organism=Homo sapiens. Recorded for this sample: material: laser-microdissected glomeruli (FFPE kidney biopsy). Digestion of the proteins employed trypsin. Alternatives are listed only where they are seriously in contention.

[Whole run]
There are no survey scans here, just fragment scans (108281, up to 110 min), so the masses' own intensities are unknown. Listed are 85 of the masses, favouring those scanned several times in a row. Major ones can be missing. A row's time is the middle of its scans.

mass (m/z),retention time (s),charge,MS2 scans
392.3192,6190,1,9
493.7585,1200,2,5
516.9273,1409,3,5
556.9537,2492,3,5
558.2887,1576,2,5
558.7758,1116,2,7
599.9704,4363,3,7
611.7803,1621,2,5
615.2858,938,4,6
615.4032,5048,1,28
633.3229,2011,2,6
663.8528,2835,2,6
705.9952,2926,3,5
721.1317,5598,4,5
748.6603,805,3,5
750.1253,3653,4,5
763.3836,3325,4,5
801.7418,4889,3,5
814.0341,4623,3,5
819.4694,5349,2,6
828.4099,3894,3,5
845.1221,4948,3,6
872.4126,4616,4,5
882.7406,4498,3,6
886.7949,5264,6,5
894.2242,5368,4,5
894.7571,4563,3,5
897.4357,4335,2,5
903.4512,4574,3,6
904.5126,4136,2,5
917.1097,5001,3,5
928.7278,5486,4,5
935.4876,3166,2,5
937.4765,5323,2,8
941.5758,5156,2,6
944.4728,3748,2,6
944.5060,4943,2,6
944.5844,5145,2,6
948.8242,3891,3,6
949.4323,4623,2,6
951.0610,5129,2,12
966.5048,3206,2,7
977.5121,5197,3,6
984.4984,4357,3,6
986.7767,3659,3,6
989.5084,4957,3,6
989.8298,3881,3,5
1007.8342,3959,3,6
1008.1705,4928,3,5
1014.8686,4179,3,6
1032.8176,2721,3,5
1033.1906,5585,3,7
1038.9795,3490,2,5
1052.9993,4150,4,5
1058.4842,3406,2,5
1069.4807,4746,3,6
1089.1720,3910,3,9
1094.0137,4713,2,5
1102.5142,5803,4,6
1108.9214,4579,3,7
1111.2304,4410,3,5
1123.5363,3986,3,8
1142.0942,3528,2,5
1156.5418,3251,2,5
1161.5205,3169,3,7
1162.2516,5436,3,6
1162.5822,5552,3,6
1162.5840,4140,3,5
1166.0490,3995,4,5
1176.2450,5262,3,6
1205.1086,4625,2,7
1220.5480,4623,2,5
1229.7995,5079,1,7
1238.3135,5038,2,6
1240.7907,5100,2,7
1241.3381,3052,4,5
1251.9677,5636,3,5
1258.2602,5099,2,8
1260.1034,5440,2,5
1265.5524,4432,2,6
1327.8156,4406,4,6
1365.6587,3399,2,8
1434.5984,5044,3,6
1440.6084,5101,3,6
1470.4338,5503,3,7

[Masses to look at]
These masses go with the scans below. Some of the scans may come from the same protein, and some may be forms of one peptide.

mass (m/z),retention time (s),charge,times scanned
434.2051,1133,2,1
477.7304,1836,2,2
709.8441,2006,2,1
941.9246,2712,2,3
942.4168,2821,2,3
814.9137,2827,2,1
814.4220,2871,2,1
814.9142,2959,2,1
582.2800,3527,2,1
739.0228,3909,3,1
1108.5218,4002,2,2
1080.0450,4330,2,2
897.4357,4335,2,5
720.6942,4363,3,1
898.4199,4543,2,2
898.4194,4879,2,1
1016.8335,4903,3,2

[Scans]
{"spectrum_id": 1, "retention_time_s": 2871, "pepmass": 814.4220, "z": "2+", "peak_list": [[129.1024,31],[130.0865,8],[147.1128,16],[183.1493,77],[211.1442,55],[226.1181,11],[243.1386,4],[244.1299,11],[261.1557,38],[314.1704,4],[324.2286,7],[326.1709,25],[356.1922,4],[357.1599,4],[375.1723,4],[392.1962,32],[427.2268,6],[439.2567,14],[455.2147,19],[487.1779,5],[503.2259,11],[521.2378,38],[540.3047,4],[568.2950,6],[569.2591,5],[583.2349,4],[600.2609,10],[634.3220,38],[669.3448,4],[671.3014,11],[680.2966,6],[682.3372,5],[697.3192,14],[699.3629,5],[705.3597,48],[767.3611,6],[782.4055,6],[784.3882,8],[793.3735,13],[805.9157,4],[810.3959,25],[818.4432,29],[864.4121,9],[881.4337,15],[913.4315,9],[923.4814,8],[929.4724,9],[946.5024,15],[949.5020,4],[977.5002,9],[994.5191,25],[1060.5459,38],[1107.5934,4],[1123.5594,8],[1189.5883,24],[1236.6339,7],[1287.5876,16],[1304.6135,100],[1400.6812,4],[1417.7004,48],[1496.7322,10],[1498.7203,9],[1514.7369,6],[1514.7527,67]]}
Call: LPIDENQLALEMNK
Probability correct: 99%
From: Neprilysin (MME, P08473)
Assigned peaks:
129.1024  y1-H2O
130.0865  y1-NH3
147.1128  y1
183.1493  a2
211.1442  b2
244.1299  y2-NH3
261.1557  y2
314.1704  internal ALE
324.2286  b3
326.1709  internal PID
356.1922  internal NQL
375.1723  y3-NH3
392.1962  y3
427.2268  internal NQLA
439.2567  b4
455.2147  internal PIDE
487.1779  internal DENQ
503.2259  y4-H2O
521.2378  y4
540.3047  a5
568.2950  b5
569.2591  internal PIDEN
634.3220  y5
682.3372  b6
697.3192  internal PIDENQ
705.3597  y6
782.4055  a7
793.3735  b7-NH3
805.9157  precursor-NH3++
810.3959  b7
818.4432  y7
923.4814  b8
929.4724  y8-NH3
946.5024  y8
977.5002  b9-NH3
994.5191  b9
1060.5459  y9
1189.5883  y10
1287.5876  y11-NH3
1304.6135  y11
1400.6812  y12-NH3
1417.7004  y12
1496.7322  y13-H2O
1514.7527  y13

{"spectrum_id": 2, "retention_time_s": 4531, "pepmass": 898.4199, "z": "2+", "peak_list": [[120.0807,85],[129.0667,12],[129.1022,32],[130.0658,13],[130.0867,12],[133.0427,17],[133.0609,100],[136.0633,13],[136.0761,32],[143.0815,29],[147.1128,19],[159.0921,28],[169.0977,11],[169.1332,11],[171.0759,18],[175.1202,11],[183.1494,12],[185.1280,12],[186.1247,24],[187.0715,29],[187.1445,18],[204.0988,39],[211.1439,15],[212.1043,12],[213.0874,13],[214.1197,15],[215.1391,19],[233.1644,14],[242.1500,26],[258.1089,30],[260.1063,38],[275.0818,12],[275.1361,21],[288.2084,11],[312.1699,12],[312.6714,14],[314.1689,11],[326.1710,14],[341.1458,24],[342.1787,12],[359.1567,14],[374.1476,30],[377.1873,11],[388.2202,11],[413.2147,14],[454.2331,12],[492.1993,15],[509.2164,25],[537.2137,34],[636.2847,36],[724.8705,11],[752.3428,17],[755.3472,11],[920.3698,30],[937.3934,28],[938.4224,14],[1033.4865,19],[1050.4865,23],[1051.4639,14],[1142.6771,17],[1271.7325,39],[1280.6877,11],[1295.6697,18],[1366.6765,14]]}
Call: VC(+57.02)NYVN(+0.98)WIQQ(+0.98)TIAAN
Probability correct: 50%
Alternatives: VC(+57.02)NYVN(+0.98)WIQ(+0.98)QTIAAN 45%
The fragments leave the site open.
From: Trypsin (P00761, Sus scrofa), a common contaminant
Assigned peaks (first sequence):
133.0427  Imm-C(cam)
133.0609  y1
136.0761  Imm-Y
159.0921  Imm-W
187.0715  y2-NH3
204.0988  y2
258.1089  y3-NH3
260.1063  b2
275.1361  y3
341.1458  internal QQ(+0.98)T-H2O
359.1567  internal QQ(+0.98)T
374.1476  b3
388.2202  y4
509.2164  a4
537.2137  b4
636.2847  b5
920.3698  b7-NH3
937.3934  b7
1050.4865  b8

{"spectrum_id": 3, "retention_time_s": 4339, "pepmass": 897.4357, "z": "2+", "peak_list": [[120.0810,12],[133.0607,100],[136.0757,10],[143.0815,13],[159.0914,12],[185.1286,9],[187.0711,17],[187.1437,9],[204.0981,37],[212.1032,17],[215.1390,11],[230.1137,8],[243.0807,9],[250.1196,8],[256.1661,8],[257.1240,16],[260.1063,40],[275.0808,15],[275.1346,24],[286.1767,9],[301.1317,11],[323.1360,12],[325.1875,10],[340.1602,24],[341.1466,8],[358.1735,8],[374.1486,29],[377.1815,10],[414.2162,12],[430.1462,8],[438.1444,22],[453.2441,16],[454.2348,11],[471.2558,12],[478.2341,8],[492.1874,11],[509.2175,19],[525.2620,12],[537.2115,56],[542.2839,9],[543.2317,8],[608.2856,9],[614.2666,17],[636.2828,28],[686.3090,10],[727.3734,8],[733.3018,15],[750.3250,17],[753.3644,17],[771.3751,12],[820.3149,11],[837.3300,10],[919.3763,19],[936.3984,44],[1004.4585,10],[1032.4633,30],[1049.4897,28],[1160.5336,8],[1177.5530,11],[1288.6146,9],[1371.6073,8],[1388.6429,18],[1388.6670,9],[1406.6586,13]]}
Call: VC(+57.02)NYVNWIQQTIAAN
Probability correct: 99%
From: Trypsin (P00761, Sus scrofa), a common contaminant
Assigned peaks:
133.0607  y1
136.0757  Imm-Y
143.0815  internal AA
159.0914  Imm-W
185.1286  internal IA
187.0711  y2-NH3
187.1437  internal TI-CO
204.0981  y2
212.1032  internal QT-H2O
215.1390  internal TI
230.1137  internal QT
256.1661  internal IAA
257.1240  y3-H2O
260.1063  b2
275.0808  internal C(+57.02)N
275.1346  y3
286.1767  internal TIA
301.1317  internal NW
340.1602  internal QQT-H2O
358.1735  internal QQT
374.1486  b3
377.1815  internal NYV
414.2162  internal NWI
438.1444  internal C(+57.02)NY
471.2558  y5-H2O
509.2175  a4
537.2115  b4
608.2856  a5
636.2828  b5
727.3734  y7-H2O
733.3018  b6-NH3
750.3250  b6
919.3763  b7-NH3
936.3984  b7
1032.4633  b8-NH3
1049.4897  b8
1160.5336  b9-NH3
1177.5530  b9
1388.6429  b11-H2O
1406.6586  b11

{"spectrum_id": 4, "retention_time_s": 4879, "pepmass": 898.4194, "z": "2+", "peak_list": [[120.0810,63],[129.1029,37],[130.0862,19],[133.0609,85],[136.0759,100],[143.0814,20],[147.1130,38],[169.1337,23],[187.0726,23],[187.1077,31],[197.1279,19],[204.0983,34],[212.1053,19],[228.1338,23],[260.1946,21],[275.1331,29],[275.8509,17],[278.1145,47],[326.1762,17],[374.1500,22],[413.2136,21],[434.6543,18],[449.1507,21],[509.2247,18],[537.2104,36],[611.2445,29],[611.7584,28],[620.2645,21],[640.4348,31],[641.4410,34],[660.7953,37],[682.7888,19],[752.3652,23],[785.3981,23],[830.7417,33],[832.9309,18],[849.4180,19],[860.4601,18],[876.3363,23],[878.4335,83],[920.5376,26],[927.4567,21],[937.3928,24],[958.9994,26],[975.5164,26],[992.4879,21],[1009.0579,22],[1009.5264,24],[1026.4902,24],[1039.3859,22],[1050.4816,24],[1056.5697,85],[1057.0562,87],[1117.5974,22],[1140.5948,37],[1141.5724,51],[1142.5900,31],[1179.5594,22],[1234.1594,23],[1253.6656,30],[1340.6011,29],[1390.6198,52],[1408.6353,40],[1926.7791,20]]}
Compared with scan 3, the neutral mass is about 1.97 Da heavier. Recurring here: scan 3's b3, b4, y1, y2 and y3. Shifted by that mass: scan 3's b11 to 1408.6353.
Call: VC(+57.02)NYVN(+0.98)WIQ(+0.98)QTIAAN
Probability correct: 55%
Alternatives: VC(+57.02)NYVN(+0.98)WIQQ(+0.98)TIAAN 40%
The fragments leave the site open.
From: Trypsin (P00761, Sus scrofa), a common contaminant
Assigned peaks (first sequence):
133.0609  y1
136.0759  Imm-Y
187.0726  y2-NH3
204.0983  y2
275.1331  y3
374.1500  b3
537.2104  b4
937.3928  b7
1050.4816  b8
1390.6198  b11-H2O
1408.6353  b11

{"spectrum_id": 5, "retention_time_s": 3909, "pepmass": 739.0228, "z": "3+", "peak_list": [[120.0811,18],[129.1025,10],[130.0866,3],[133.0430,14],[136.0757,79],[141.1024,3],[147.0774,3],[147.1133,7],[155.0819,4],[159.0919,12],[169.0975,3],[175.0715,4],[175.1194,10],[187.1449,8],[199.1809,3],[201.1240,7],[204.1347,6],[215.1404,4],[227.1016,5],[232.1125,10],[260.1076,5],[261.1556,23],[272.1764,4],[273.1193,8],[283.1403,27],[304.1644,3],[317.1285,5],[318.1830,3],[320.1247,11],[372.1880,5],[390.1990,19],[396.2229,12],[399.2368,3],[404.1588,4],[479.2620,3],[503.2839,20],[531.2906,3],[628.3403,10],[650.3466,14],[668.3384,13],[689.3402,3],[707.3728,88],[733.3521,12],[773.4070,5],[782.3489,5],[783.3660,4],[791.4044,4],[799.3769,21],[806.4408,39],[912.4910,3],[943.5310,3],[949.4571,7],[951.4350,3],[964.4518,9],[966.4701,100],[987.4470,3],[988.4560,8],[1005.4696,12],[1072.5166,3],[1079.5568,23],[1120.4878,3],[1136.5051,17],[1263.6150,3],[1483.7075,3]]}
Call: SSYPGQITGNMIC(+57.02)VGFLEGGK
Probability correct: 99%
From: Trypsin (P00761, Sus scrofa), a common contaminant
Assigned peaks:
120.0811  Imm-F
129.1025  y1-H2O
130.0866  y1-NH3
133.0430  Imm-C(cam)
136.0757  Imm-Y
147.0774  a2
147.1133  y1
155.0819  internal PG
175.0715  b2
187.1449  internal IT-CO
204.1347  y2
215.1404  internal IT
232.1125  internal C(+57.02)V-CO
260.1076  internal C(+57.02)V
261.1556  y3
273.1193  internal TGN
283.1403  internal PGQ
304.1644  internal VGF
317.1285  internal C(+57.02)VG
318.1830  internal GFL
320.1247  b3-H2O
372.1880  y4-H2O
390.1990  y4
396.2229  internal PGQI
404.1588  internal TGNM
503.2839  y5
650.3466  y6
707.3728  y7
733.3521  b7
806.4408  y8
966.4701  y9
987.4470  b10-H2O
1005.4696  b10
1079.5568  y10
1136.5051  b11

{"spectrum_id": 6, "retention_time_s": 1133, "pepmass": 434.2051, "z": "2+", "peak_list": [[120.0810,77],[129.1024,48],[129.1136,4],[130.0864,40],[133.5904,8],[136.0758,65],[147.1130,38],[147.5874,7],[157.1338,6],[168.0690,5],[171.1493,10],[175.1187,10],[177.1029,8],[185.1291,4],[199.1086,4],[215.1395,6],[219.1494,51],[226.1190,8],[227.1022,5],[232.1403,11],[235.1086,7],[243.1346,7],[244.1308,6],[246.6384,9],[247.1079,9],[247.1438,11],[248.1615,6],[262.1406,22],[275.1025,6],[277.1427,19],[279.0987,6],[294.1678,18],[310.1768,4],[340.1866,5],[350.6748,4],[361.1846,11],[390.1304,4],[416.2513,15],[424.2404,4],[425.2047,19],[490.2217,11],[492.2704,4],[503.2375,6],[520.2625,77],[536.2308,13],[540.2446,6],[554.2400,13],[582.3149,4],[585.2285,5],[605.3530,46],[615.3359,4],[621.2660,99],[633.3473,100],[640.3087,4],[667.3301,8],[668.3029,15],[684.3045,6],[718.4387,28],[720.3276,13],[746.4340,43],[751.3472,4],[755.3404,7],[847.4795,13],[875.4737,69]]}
Call: FVMEEGR
Probability correct: 99%
From: Fructose-1,6-bisphosphatase 1 (FBP1, P09467)
Assigned peaks:
120.0810  Imm-F
129.1136  Imm-R
175.1187  y1
219.1494  a2
232.1403  y2
247.1438  b2
361.1846  y3
390.1304  internal MEE
490.2217  y4
621.2660  y5
720.3276  y6
Further peaks fit a co-eluting peptide: HRPELIEYDK [z=3] - y1 147.1130, y2 262.1406, b2 294.1678, y3 425.2047, b4 520.2625, b5 633.3473, y5 667.3301, b6 746.4340, b7 875.4737

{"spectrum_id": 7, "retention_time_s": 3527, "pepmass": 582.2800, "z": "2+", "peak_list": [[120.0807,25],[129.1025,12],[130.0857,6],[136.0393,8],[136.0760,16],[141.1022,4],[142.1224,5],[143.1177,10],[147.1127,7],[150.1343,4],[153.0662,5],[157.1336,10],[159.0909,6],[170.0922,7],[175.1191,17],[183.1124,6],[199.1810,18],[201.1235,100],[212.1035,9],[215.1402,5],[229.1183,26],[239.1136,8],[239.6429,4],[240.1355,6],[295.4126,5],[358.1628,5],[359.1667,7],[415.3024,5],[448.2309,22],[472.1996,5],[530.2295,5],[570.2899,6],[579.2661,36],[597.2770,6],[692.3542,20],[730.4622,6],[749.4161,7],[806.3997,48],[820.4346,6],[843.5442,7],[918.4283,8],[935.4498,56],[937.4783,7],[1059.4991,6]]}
Call: DLQ(+0.98)NLMSWR
Probability correct: 99%
From: Neprilysin (MME, P08473)
Assigned peaks:
159.0909  Imm-W
175.1191  y1
201.1235  a2
229.1183  b2
358.1628  b3
448.2309  y3
472.1996  b4
579.2661  y4
692.3542  y5
806.3997  y6
935.4498  y7

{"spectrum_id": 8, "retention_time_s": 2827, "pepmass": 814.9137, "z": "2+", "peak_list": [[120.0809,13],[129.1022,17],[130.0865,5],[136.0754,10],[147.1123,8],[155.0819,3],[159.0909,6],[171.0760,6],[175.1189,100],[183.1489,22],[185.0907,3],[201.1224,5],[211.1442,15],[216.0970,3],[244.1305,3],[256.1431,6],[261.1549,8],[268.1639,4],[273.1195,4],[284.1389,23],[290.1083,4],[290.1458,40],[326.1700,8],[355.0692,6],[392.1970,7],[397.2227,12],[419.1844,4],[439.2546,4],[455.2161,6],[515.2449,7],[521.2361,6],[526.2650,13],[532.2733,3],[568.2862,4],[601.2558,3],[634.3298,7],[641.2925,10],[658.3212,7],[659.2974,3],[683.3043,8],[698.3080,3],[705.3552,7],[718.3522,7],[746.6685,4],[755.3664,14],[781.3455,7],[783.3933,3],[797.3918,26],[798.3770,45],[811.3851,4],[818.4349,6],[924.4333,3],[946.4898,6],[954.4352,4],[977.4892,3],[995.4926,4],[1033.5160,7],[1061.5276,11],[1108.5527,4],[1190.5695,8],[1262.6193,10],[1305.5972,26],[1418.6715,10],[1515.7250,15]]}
Against scan 1, this peptide measures about 0.98 Da heavier. Shared peaks include that scan's y1, y2, y3, y4, y5, y6, y7 and y8. Shifted by that mass: that scan's b7 to 811.3851, b9 to 995.4926, y9 to 1061.5276, y10 to 1190.5695, y11 to 1305.5972.
Call: LPIDEN(+0.98)QLALEMNK
Probability correct: 90%
Alternatives: LPIDENQ(+0.98)LALEMNK 10%
The fragments leave the site open.
From: Neprilysin (MME, P08473)
Assigned peaks (first sequence):
129.1022  y1-H2O
130.0865  y1-NH3
147.1123  y1
183.1489  a2
211.1442  b2
244.1305  y2-NH3
261.1549  y2
326.1700  internal PID
392.1970  y3
439.2546  b4
521.2361  y4
634.3298  y5
705.3552  y6
811.3851  b7
818.4349  y7
946.4898  y8
977.4892  b9-H2O
995.4926  b9
1061.5276  y9
1190.5695  y10
1305.5972  y11
1418.6715  y12
1515.7250  y13

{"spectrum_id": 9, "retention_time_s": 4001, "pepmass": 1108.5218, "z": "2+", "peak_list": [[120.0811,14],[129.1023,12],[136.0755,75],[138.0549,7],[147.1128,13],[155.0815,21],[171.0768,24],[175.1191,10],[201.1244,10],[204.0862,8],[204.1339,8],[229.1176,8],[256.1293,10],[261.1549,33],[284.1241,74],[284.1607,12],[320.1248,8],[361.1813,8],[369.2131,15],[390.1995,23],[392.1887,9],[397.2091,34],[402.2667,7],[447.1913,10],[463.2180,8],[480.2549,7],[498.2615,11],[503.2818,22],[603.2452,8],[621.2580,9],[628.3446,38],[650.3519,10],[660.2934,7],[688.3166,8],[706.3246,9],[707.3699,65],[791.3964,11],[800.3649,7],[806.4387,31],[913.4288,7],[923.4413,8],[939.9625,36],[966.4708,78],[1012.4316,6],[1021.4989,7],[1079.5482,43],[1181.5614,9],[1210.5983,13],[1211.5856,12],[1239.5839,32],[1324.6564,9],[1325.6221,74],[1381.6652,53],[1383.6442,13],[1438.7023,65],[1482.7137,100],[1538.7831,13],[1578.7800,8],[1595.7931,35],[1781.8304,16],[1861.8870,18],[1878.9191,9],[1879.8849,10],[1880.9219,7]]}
Relative to scan 5, this peptide measures about 0.98 Da heavier. Shared peaks include that scan's y3, y4, y5, y6, y7, y8, y9 and y10.
Call: SSYPGQ(+0.98)ITGNMIC(+57.02)VGFLEGGK
Probability correct: 95%
From: Trypsin (P00761, Sus scrofa), a common contaminant
Assigned peaks:
120.0811  Imm-F
129.1023  y1-H2O
136.0755  Imm-Y
147.1128  y1
155.0815  internal PG
204.1339  y2
261.1549  y3
284.1241  internal PGQ(+0.98)
320.1248  b3-H2O
390.1995  y4
397.2091  internal PGQ(+0.98)I
447.1913  internal YPGQ(+0.98)
503.2818  y5
603.2452  b6-H2O
621.2580  b6
650.3519  y6
707.3699  y7
806.4387  y8
939.9625  y18++
966.4708  y9
1021.4989  y19++
1079.5482  y10
1210.5983  y11
1324.6564  y12
1381.6652  y13
1482.7137  y14
1578.7800  y15-NH3
1595.7931  y15
1781.8304  y17
1861.8870  y18-NH3
1878.9191  y18

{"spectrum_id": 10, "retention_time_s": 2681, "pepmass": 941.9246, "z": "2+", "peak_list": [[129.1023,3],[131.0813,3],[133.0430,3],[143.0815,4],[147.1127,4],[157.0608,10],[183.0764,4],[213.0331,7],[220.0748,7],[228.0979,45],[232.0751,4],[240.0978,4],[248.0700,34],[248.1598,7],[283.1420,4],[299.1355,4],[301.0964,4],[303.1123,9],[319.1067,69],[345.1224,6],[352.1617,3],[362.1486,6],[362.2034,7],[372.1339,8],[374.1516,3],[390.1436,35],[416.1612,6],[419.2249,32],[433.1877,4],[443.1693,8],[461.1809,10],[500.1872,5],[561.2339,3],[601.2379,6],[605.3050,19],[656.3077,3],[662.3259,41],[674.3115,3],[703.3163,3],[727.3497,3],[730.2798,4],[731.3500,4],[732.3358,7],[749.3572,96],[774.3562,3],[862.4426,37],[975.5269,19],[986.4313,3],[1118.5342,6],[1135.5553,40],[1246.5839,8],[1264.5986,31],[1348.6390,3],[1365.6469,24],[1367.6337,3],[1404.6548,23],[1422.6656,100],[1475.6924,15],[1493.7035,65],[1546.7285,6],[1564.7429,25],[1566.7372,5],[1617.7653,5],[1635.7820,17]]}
Call: SC(+57.02)AAAGTEC(+57.02)LISGWGNTK
Probability correct: 99%
From: Trypsin (P00761, Sus scrofa), a common contaminant
Assigned peaks:
129.1023  y1-H2O
133.0430  Imm-C(cam)
143.0815  internal AA
147.1127  y1
220.0748  a2
232.0751  internal C(+57.02)A
248.0700  b2
248.1598  y2
301.0964  b3-H2O
303.1123  internal C(+57.02)AA
319.1067  b3
362.1486  a4
362.2034  y3
372.1339  b4-H2O
374.1516  internal C(+57.02)AAA
390.1436  b4
419.2249  y4
433.1877  a5
443.1693  b5-H2O
461.1809  b5
500.1872  b6-H2O
601.2379  b7-H2O
605.3050  y5
662.3259  y6
730.2798  b8-H2O
731.3500  y7-H2O
732.3358  y7-NH3
749.3572  y7
774.3562  y15-NH3++
862.4426  y8
975.5269  y9
1118.5342  y10-NH3
1135.5553  y10
1246.5839  y11-H2O
1264.5986  y11
1365.6469  y12
1404.6548  y13-H2O
1422.6656  y13
1475.6924  y14-H2O
1493.7035  y14
1546.7285  y15-H2O
1564.7429  y15
1617.7653  y16-H2O
1635.7820  y16

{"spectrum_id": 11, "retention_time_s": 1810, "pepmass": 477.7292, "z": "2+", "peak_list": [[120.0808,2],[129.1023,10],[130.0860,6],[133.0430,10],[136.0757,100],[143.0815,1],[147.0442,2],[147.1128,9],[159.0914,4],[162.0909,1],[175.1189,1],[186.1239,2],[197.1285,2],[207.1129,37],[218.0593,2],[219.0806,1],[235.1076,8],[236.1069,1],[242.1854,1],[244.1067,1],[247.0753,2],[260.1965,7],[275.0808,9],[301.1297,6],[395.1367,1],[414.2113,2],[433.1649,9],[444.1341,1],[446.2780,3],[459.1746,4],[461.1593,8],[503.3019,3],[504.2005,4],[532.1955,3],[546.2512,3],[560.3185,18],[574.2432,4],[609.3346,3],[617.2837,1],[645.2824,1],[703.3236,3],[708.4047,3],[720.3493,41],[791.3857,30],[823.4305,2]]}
Call: YAC(+57.02)GGWLK
Probability correct: 98%
From: Neprilysin (MME, P08473) (or a close relative)
Assigned peaks:
129.1023  y1-H2O
130.0860  y1-NH3
133.0430  Imm-C(cam)
136.0757  Imm-Y
147.1128  y1
159.0914  Imm-W
207.1129  a2
218.0593  internal C(+57.02)G
235.1076  b2
242.1854  y2-H2O
244.1067  internal GW
260.1965  y2
275.0808  internal C(+57.02)GG
301.1297  internal GGW
395.1367  b3
414.2113  internal GGWL
446.2780  y3
461.1593  internal C(+57.02)GGW
503.3019  y4
560.3185  y5
703.3236  y6-NH3
720.3493  y6
791.3857  y7

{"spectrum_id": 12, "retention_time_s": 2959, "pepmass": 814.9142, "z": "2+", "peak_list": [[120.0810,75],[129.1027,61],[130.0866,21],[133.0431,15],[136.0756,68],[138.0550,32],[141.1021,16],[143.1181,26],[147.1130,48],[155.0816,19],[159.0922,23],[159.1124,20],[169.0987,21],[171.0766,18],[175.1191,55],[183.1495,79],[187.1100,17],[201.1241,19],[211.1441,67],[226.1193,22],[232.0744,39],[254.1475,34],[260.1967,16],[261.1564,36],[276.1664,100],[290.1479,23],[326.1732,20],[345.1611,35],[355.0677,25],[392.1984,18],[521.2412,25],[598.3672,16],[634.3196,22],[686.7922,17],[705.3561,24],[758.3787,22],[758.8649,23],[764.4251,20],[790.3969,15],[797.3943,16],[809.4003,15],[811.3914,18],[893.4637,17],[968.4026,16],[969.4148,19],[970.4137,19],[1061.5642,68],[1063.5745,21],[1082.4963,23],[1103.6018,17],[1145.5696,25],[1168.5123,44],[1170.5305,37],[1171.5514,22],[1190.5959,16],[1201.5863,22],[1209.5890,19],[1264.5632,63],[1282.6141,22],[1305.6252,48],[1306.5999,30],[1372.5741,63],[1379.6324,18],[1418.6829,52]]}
Same precursor as scan 8, but 2 min later. The peaks in common include scan 8's y1, y2, y3, y4, y5, y6, y10 and y12.
Call: LPIDEN(+0.98)QLALEMNK
Probability correct: 55%
Alternatives: LPIDENQ(+0.98)LALEMNK 40%
The fragments leave the site open.
From: Neprilysin (MME, P08473)
Assigned peaks (first sequence):
129.1027  y1-H2O
130.0866  y1-NH3
147.1130  y1
183.1495  a2
211.1441  b2
261.1564  y2
326.1732  internal PID
392.1984  y3
521.2412  y4
634.3196  y5
705.3561  y6
758.3787  y13++
811.3914  b7
1190.5959  y10
1418.6829  y12

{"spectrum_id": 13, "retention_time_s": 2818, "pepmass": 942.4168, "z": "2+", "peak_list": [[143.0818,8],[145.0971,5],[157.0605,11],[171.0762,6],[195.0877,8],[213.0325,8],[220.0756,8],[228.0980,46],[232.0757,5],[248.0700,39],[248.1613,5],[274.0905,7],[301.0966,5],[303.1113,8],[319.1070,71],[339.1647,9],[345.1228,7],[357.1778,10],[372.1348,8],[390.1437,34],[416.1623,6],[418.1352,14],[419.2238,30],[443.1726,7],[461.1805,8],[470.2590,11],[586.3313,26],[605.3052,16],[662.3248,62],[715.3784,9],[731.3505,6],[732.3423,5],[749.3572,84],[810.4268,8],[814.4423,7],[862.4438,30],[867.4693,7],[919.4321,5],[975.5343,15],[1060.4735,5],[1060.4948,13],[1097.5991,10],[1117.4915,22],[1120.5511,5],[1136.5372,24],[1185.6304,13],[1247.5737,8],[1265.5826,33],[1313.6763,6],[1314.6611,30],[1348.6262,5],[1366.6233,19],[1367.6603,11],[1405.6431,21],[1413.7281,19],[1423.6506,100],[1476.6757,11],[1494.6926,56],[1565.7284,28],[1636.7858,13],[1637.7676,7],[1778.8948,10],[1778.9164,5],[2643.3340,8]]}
Call: not identified

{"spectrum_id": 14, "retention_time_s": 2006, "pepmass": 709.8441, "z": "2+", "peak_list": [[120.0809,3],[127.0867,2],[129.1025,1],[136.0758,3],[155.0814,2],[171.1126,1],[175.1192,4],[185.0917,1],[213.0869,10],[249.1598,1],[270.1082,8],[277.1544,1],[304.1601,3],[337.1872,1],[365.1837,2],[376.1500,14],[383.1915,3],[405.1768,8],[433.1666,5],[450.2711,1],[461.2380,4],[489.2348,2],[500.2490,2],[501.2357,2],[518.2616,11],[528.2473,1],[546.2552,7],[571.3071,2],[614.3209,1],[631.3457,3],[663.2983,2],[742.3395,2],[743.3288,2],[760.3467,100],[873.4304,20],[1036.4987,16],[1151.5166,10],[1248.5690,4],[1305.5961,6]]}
Call: IGPDYIPTEEER
Probability correct: 99%
From: OCIA domain-containing protein 1 (OCIAD1, Q9NX40)
Assigned peaks:
127.0867  internal GP-CO
136.0758  Imm-Y
155.0814  internal GP
171.1126  b2
175.1192  y1
185.0917  internal PD-CO
213.0869  internal PD
249.1598  internal YI-CO
270.1082  internal GPD
277.1544  internal YI
304.1601  y2
365.1837  b4-H2O
376.1500  internal PDY
383.1915  b4
489.2348  internal PDYI
518.2616  a5
528.2473  b5-H2O
546.2552  b5
663.2983  y5
742.3395  y6-H2O
743.3288  y6-NH3
760.3467  y6
873.4304  y7
1036.4987  y8
1151.5166  y9
1248.5690  y10
1305.5961  y11

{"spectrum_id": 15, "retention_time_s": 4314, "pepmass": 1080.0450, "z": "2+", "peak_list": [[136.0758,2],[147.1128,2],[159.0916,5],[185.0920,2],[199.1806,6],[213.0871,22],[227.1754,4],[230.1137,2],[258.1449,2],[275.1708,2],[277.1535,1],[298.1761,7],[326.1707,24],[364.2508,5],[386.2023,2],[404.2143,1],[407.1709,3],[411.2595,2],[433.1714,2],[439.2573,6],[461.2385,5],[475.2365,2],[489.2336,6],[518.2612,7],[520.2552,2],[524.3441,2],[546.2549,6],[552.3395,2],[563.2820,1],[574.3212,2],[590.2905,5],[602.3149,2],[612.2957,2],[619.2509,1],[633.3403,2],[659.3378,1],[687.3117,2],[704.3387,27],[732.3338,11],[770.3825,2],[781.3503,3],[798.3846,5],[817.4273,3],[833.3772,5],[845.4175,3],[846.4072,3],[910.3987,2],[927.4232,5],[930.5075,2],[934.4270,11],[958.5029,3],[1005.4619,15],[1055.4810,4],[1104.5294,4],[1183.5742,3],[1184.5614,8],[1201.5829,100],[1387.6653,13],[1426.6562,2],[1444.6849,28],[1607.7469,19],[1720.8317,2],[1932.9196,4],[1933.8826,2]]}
Call: LLPDIYGWPVATENWEQK
Probability correct: 99%
From: Neprilysin (MME, P08473)
Assigned peaks:
136.0758  Imm-Y
147.1128  y1
159.0916  Imm-W
185.0920  internal PD-CO
199.1806  a2
213.0871  internal PD
227.1754  b2
258.1449  y2-NH3
275.1708  y2
277.1535  internal IY
326.1707  internal LPD
386.2023  y3-H2O
404.2143  y3
407.1709  internal YGW
411.2595  a4
439.2573  b4
489.2336  internal PDIY
520.2552  internal IYGW
524.3441  a5
546.2549  internal PDIYG
552.3395  b5
590.2905  y4
612.2957  internal PVATEN
687.3117  y5-NH3
704.3387  y5
732.3338  internal PDIYGW
833.3772  y6
930.5075  a8
934.4270  y7
958.5029  b8
1005.4619  y8
1104.5294  y9
1183.5742  y10-H2O
1184.5614  y10-NH3
1201.5829  y10
1387.6653  y11
1444.6849  y12
1607.7469  y13
1720.8317  y14
1932.9196  y16

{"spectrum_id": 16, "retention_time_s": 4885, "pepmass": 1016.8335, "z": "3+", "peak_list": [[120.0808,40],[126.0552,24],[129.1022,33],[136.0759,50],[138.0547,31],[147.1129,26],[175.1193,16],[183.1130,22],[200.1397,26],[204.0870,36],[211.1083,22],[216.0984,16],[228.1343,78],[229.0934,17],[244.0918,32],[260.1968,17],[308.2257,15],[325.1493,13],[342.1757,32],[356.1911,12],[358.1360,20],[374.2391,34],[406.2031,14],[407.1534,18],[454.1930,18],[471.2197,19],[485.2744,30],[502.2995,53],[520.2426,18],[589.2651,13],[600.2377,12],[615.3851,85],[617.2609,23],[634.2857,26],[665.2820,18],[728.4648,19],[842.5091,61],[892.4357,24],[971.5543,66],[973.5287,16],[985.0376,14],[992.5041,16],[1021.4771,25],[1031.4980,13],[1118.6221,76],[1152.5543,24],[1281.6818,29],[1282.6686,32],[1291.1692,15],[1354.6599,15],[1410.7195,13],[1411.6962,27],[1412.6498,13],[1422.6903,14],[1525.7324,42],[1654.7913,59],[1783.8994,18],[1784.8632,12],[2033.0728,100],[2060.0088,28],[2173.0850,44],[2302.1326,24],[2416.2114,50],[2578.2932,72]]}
Call: LNNEYLELNYKEDEYFENIIQNLK
Probability correct: 99%
From: Neprilysin (MME, P08473)
Assigned peaks:
120.0808  Imm-F
129.1022  y1-H2O
136.0759  Imm-Y
147.1129  y1
200.1397  a2
211.1083  b2-NH3
216.0984  internal NE-CO
228.1343  b2
229.0934  internal NN
244.0918  internal NE
260.1968  y2
325.1493  b3-NH3
342.1757  b3
356.1911  internal IQN
358.1360  internal NNE
374.2391  y3
407.1534  internal NEY
454.1930  b4-NH3
471.2197  b4
485.2744  y4-NH3
502.2995  y4
520.2426  internal NEYL
615.3851  y5
617.2609  b5-NH3
634.2857  b5
728.4648  y6
842.5091  y7
971.5543  y8
1118.6221  y9
1281.6818  y10
1410.7195  y11
1654.7913  y13
2060.0088  y16
2173.0850  y17
2302.1326  y18
2578.2932  y20

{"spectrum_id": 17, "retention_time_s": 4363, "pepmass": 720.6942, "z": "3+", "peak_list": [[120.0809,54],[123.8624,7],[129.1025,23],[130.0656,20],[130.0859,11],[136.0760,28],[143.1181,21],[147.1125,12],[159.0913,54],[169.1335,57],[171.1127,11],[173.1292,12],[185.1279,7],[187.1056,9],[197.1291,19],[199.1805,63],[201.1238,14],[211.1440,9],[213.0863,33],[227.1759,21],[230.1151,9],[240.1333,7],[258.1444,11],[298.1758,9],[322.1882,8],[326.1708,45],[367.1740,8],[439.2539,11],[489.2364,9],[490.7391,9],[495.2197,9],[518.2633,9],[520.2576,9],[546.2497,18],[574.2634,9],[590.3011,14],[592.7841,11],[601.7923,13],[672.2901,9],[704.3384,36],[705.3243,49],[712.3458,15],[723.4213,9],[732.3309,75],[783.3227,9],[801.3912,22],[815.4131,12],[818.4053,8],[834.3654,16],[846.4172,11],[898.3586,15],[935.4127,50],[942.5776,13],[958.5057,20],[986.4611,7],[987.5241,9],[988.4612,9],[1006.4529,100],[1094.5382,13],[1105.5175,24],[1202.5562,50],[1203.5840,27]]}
Compared with scan 15, the neutral mass is about 0.99 Da heavier. Shared peaks include that scan's b2, b4, b8, y1 and y4. Moved by the same mass: scan 15's y5 to 705.3243, y6 to 834.3654, y7 to 935.4127, y8 to 1006.4529, y9 to 1105.5175.
Call: LLPDIYGWPVATEN(+0.98)WEQK
Probability correct: 85%
Alternatives: LLPDIYGWPVATENWEQ(+0.98)K 10%
The fragments leave the site open.
From: Neprilysin (MME, P08473)
Assigned peaks (first sequence):
129.1025  y1-H2O
130.0859  y1-NH3
136.0760  Imm-Y
143.1181  internal VA-CO
147.1125  y1
159.0913  Imm-W
169.1335  internal PV-CO
171.1127  internal VA
197.1291  internal PV
199.1805  a2
211.1440  internal LP
213.0863  internal PD
227.1759  b2
258.1444  y2-NH3
326.1708  internal LPD
439.2539  b4
489.2364  internal PDIY
495.2197  y8-NH3++
520.2576  internal IYGW
590.3011  y4
592.7841  y10-H2O++
601.7923  y10++
705.3243  y5
834.3654  y6
935.4127  y7
958.5057  b8
1006.4529  y8
1105.5175  y9
1202.5562  y10

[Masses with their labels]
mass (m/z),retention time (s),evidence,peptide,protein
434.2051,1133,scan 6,FVMEEGR,FBP1
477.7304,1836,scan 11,YAC(+57.02)GGWLK,MME (or a close relative)
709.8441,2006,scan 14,IGPDYIPTEEER,OCIAD1
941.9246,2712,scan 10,SC(+57.02)AAAGTEC(+57.02)LISGWGNTK,"Trypsin (P00761) of Sus scrofa, a contaminant"
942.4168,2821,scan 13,unassigned,-
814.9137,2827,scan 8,LPIDEN(+0.98)QLALEMNK (site uncertain),MME
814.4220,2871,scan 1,LPIDENQLALEMNK,MME
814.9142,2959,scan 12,LPIDEN(+0.98)QLALEMNK (site uncertain),MME
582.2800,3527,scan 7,DLQ(+0.98)NLMSWR,MME
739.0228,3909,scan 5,SSYPGQITGNMIC(+57.02)VGFLEGGK,"Trypsin (P00761) of Sus scrofa, a contaminant"
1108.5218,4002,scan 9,SSYPGQ(+0.98)ITGNMIC(+57.02)VGFLEGGK,"Trypsin (P00761) of Sus scrofa, a contaminant"
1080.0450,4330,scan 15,LLPDIYGWPVATENWEQK,MME
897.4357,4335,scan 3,VC(+57.02)NYVNWIQQTIAAN,"Trypsin (P00761) of Sus scrofa, a contaminant"
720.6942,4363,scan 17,LLPDIYGWPVATEN(+0.98)WEQK (site uncertain),MME
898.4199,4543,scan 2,VC(+57.02)NYVN(+0.98)WIQQ(+0.98)TIAAN (site uncertain),"Trypsin (P00761) of Sus scrofa, a contaminant"
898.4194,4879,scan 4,VC(+57.02)NYVN(+0.98)WIQ(+0.98)QTIAAN (site uncertain),"Trypsin (P00761) of Sus scrofa, a contaminant"
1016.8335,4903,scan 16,LNNEYLELNYKEDEYFENIIQNLK,MME

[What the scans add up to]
- Scans 1, 7, 8, 11, 12, 15, 16 and 17: 5 peptides of Neprilysin (MME, P08473). These scans cover residues 86-93, 160-177, 262-275, 366-374 and 493-516 of its 750 residues. 1 of the peptides could also come from a close relative.
- Scans 2, 3, 4, 5, 9 and 10: 3 peptides of Trypsin (P00761, Sus scrofa), a common contaminant. These scans cover residues 116-133, 158-178 and 217-231 of its 231 residues.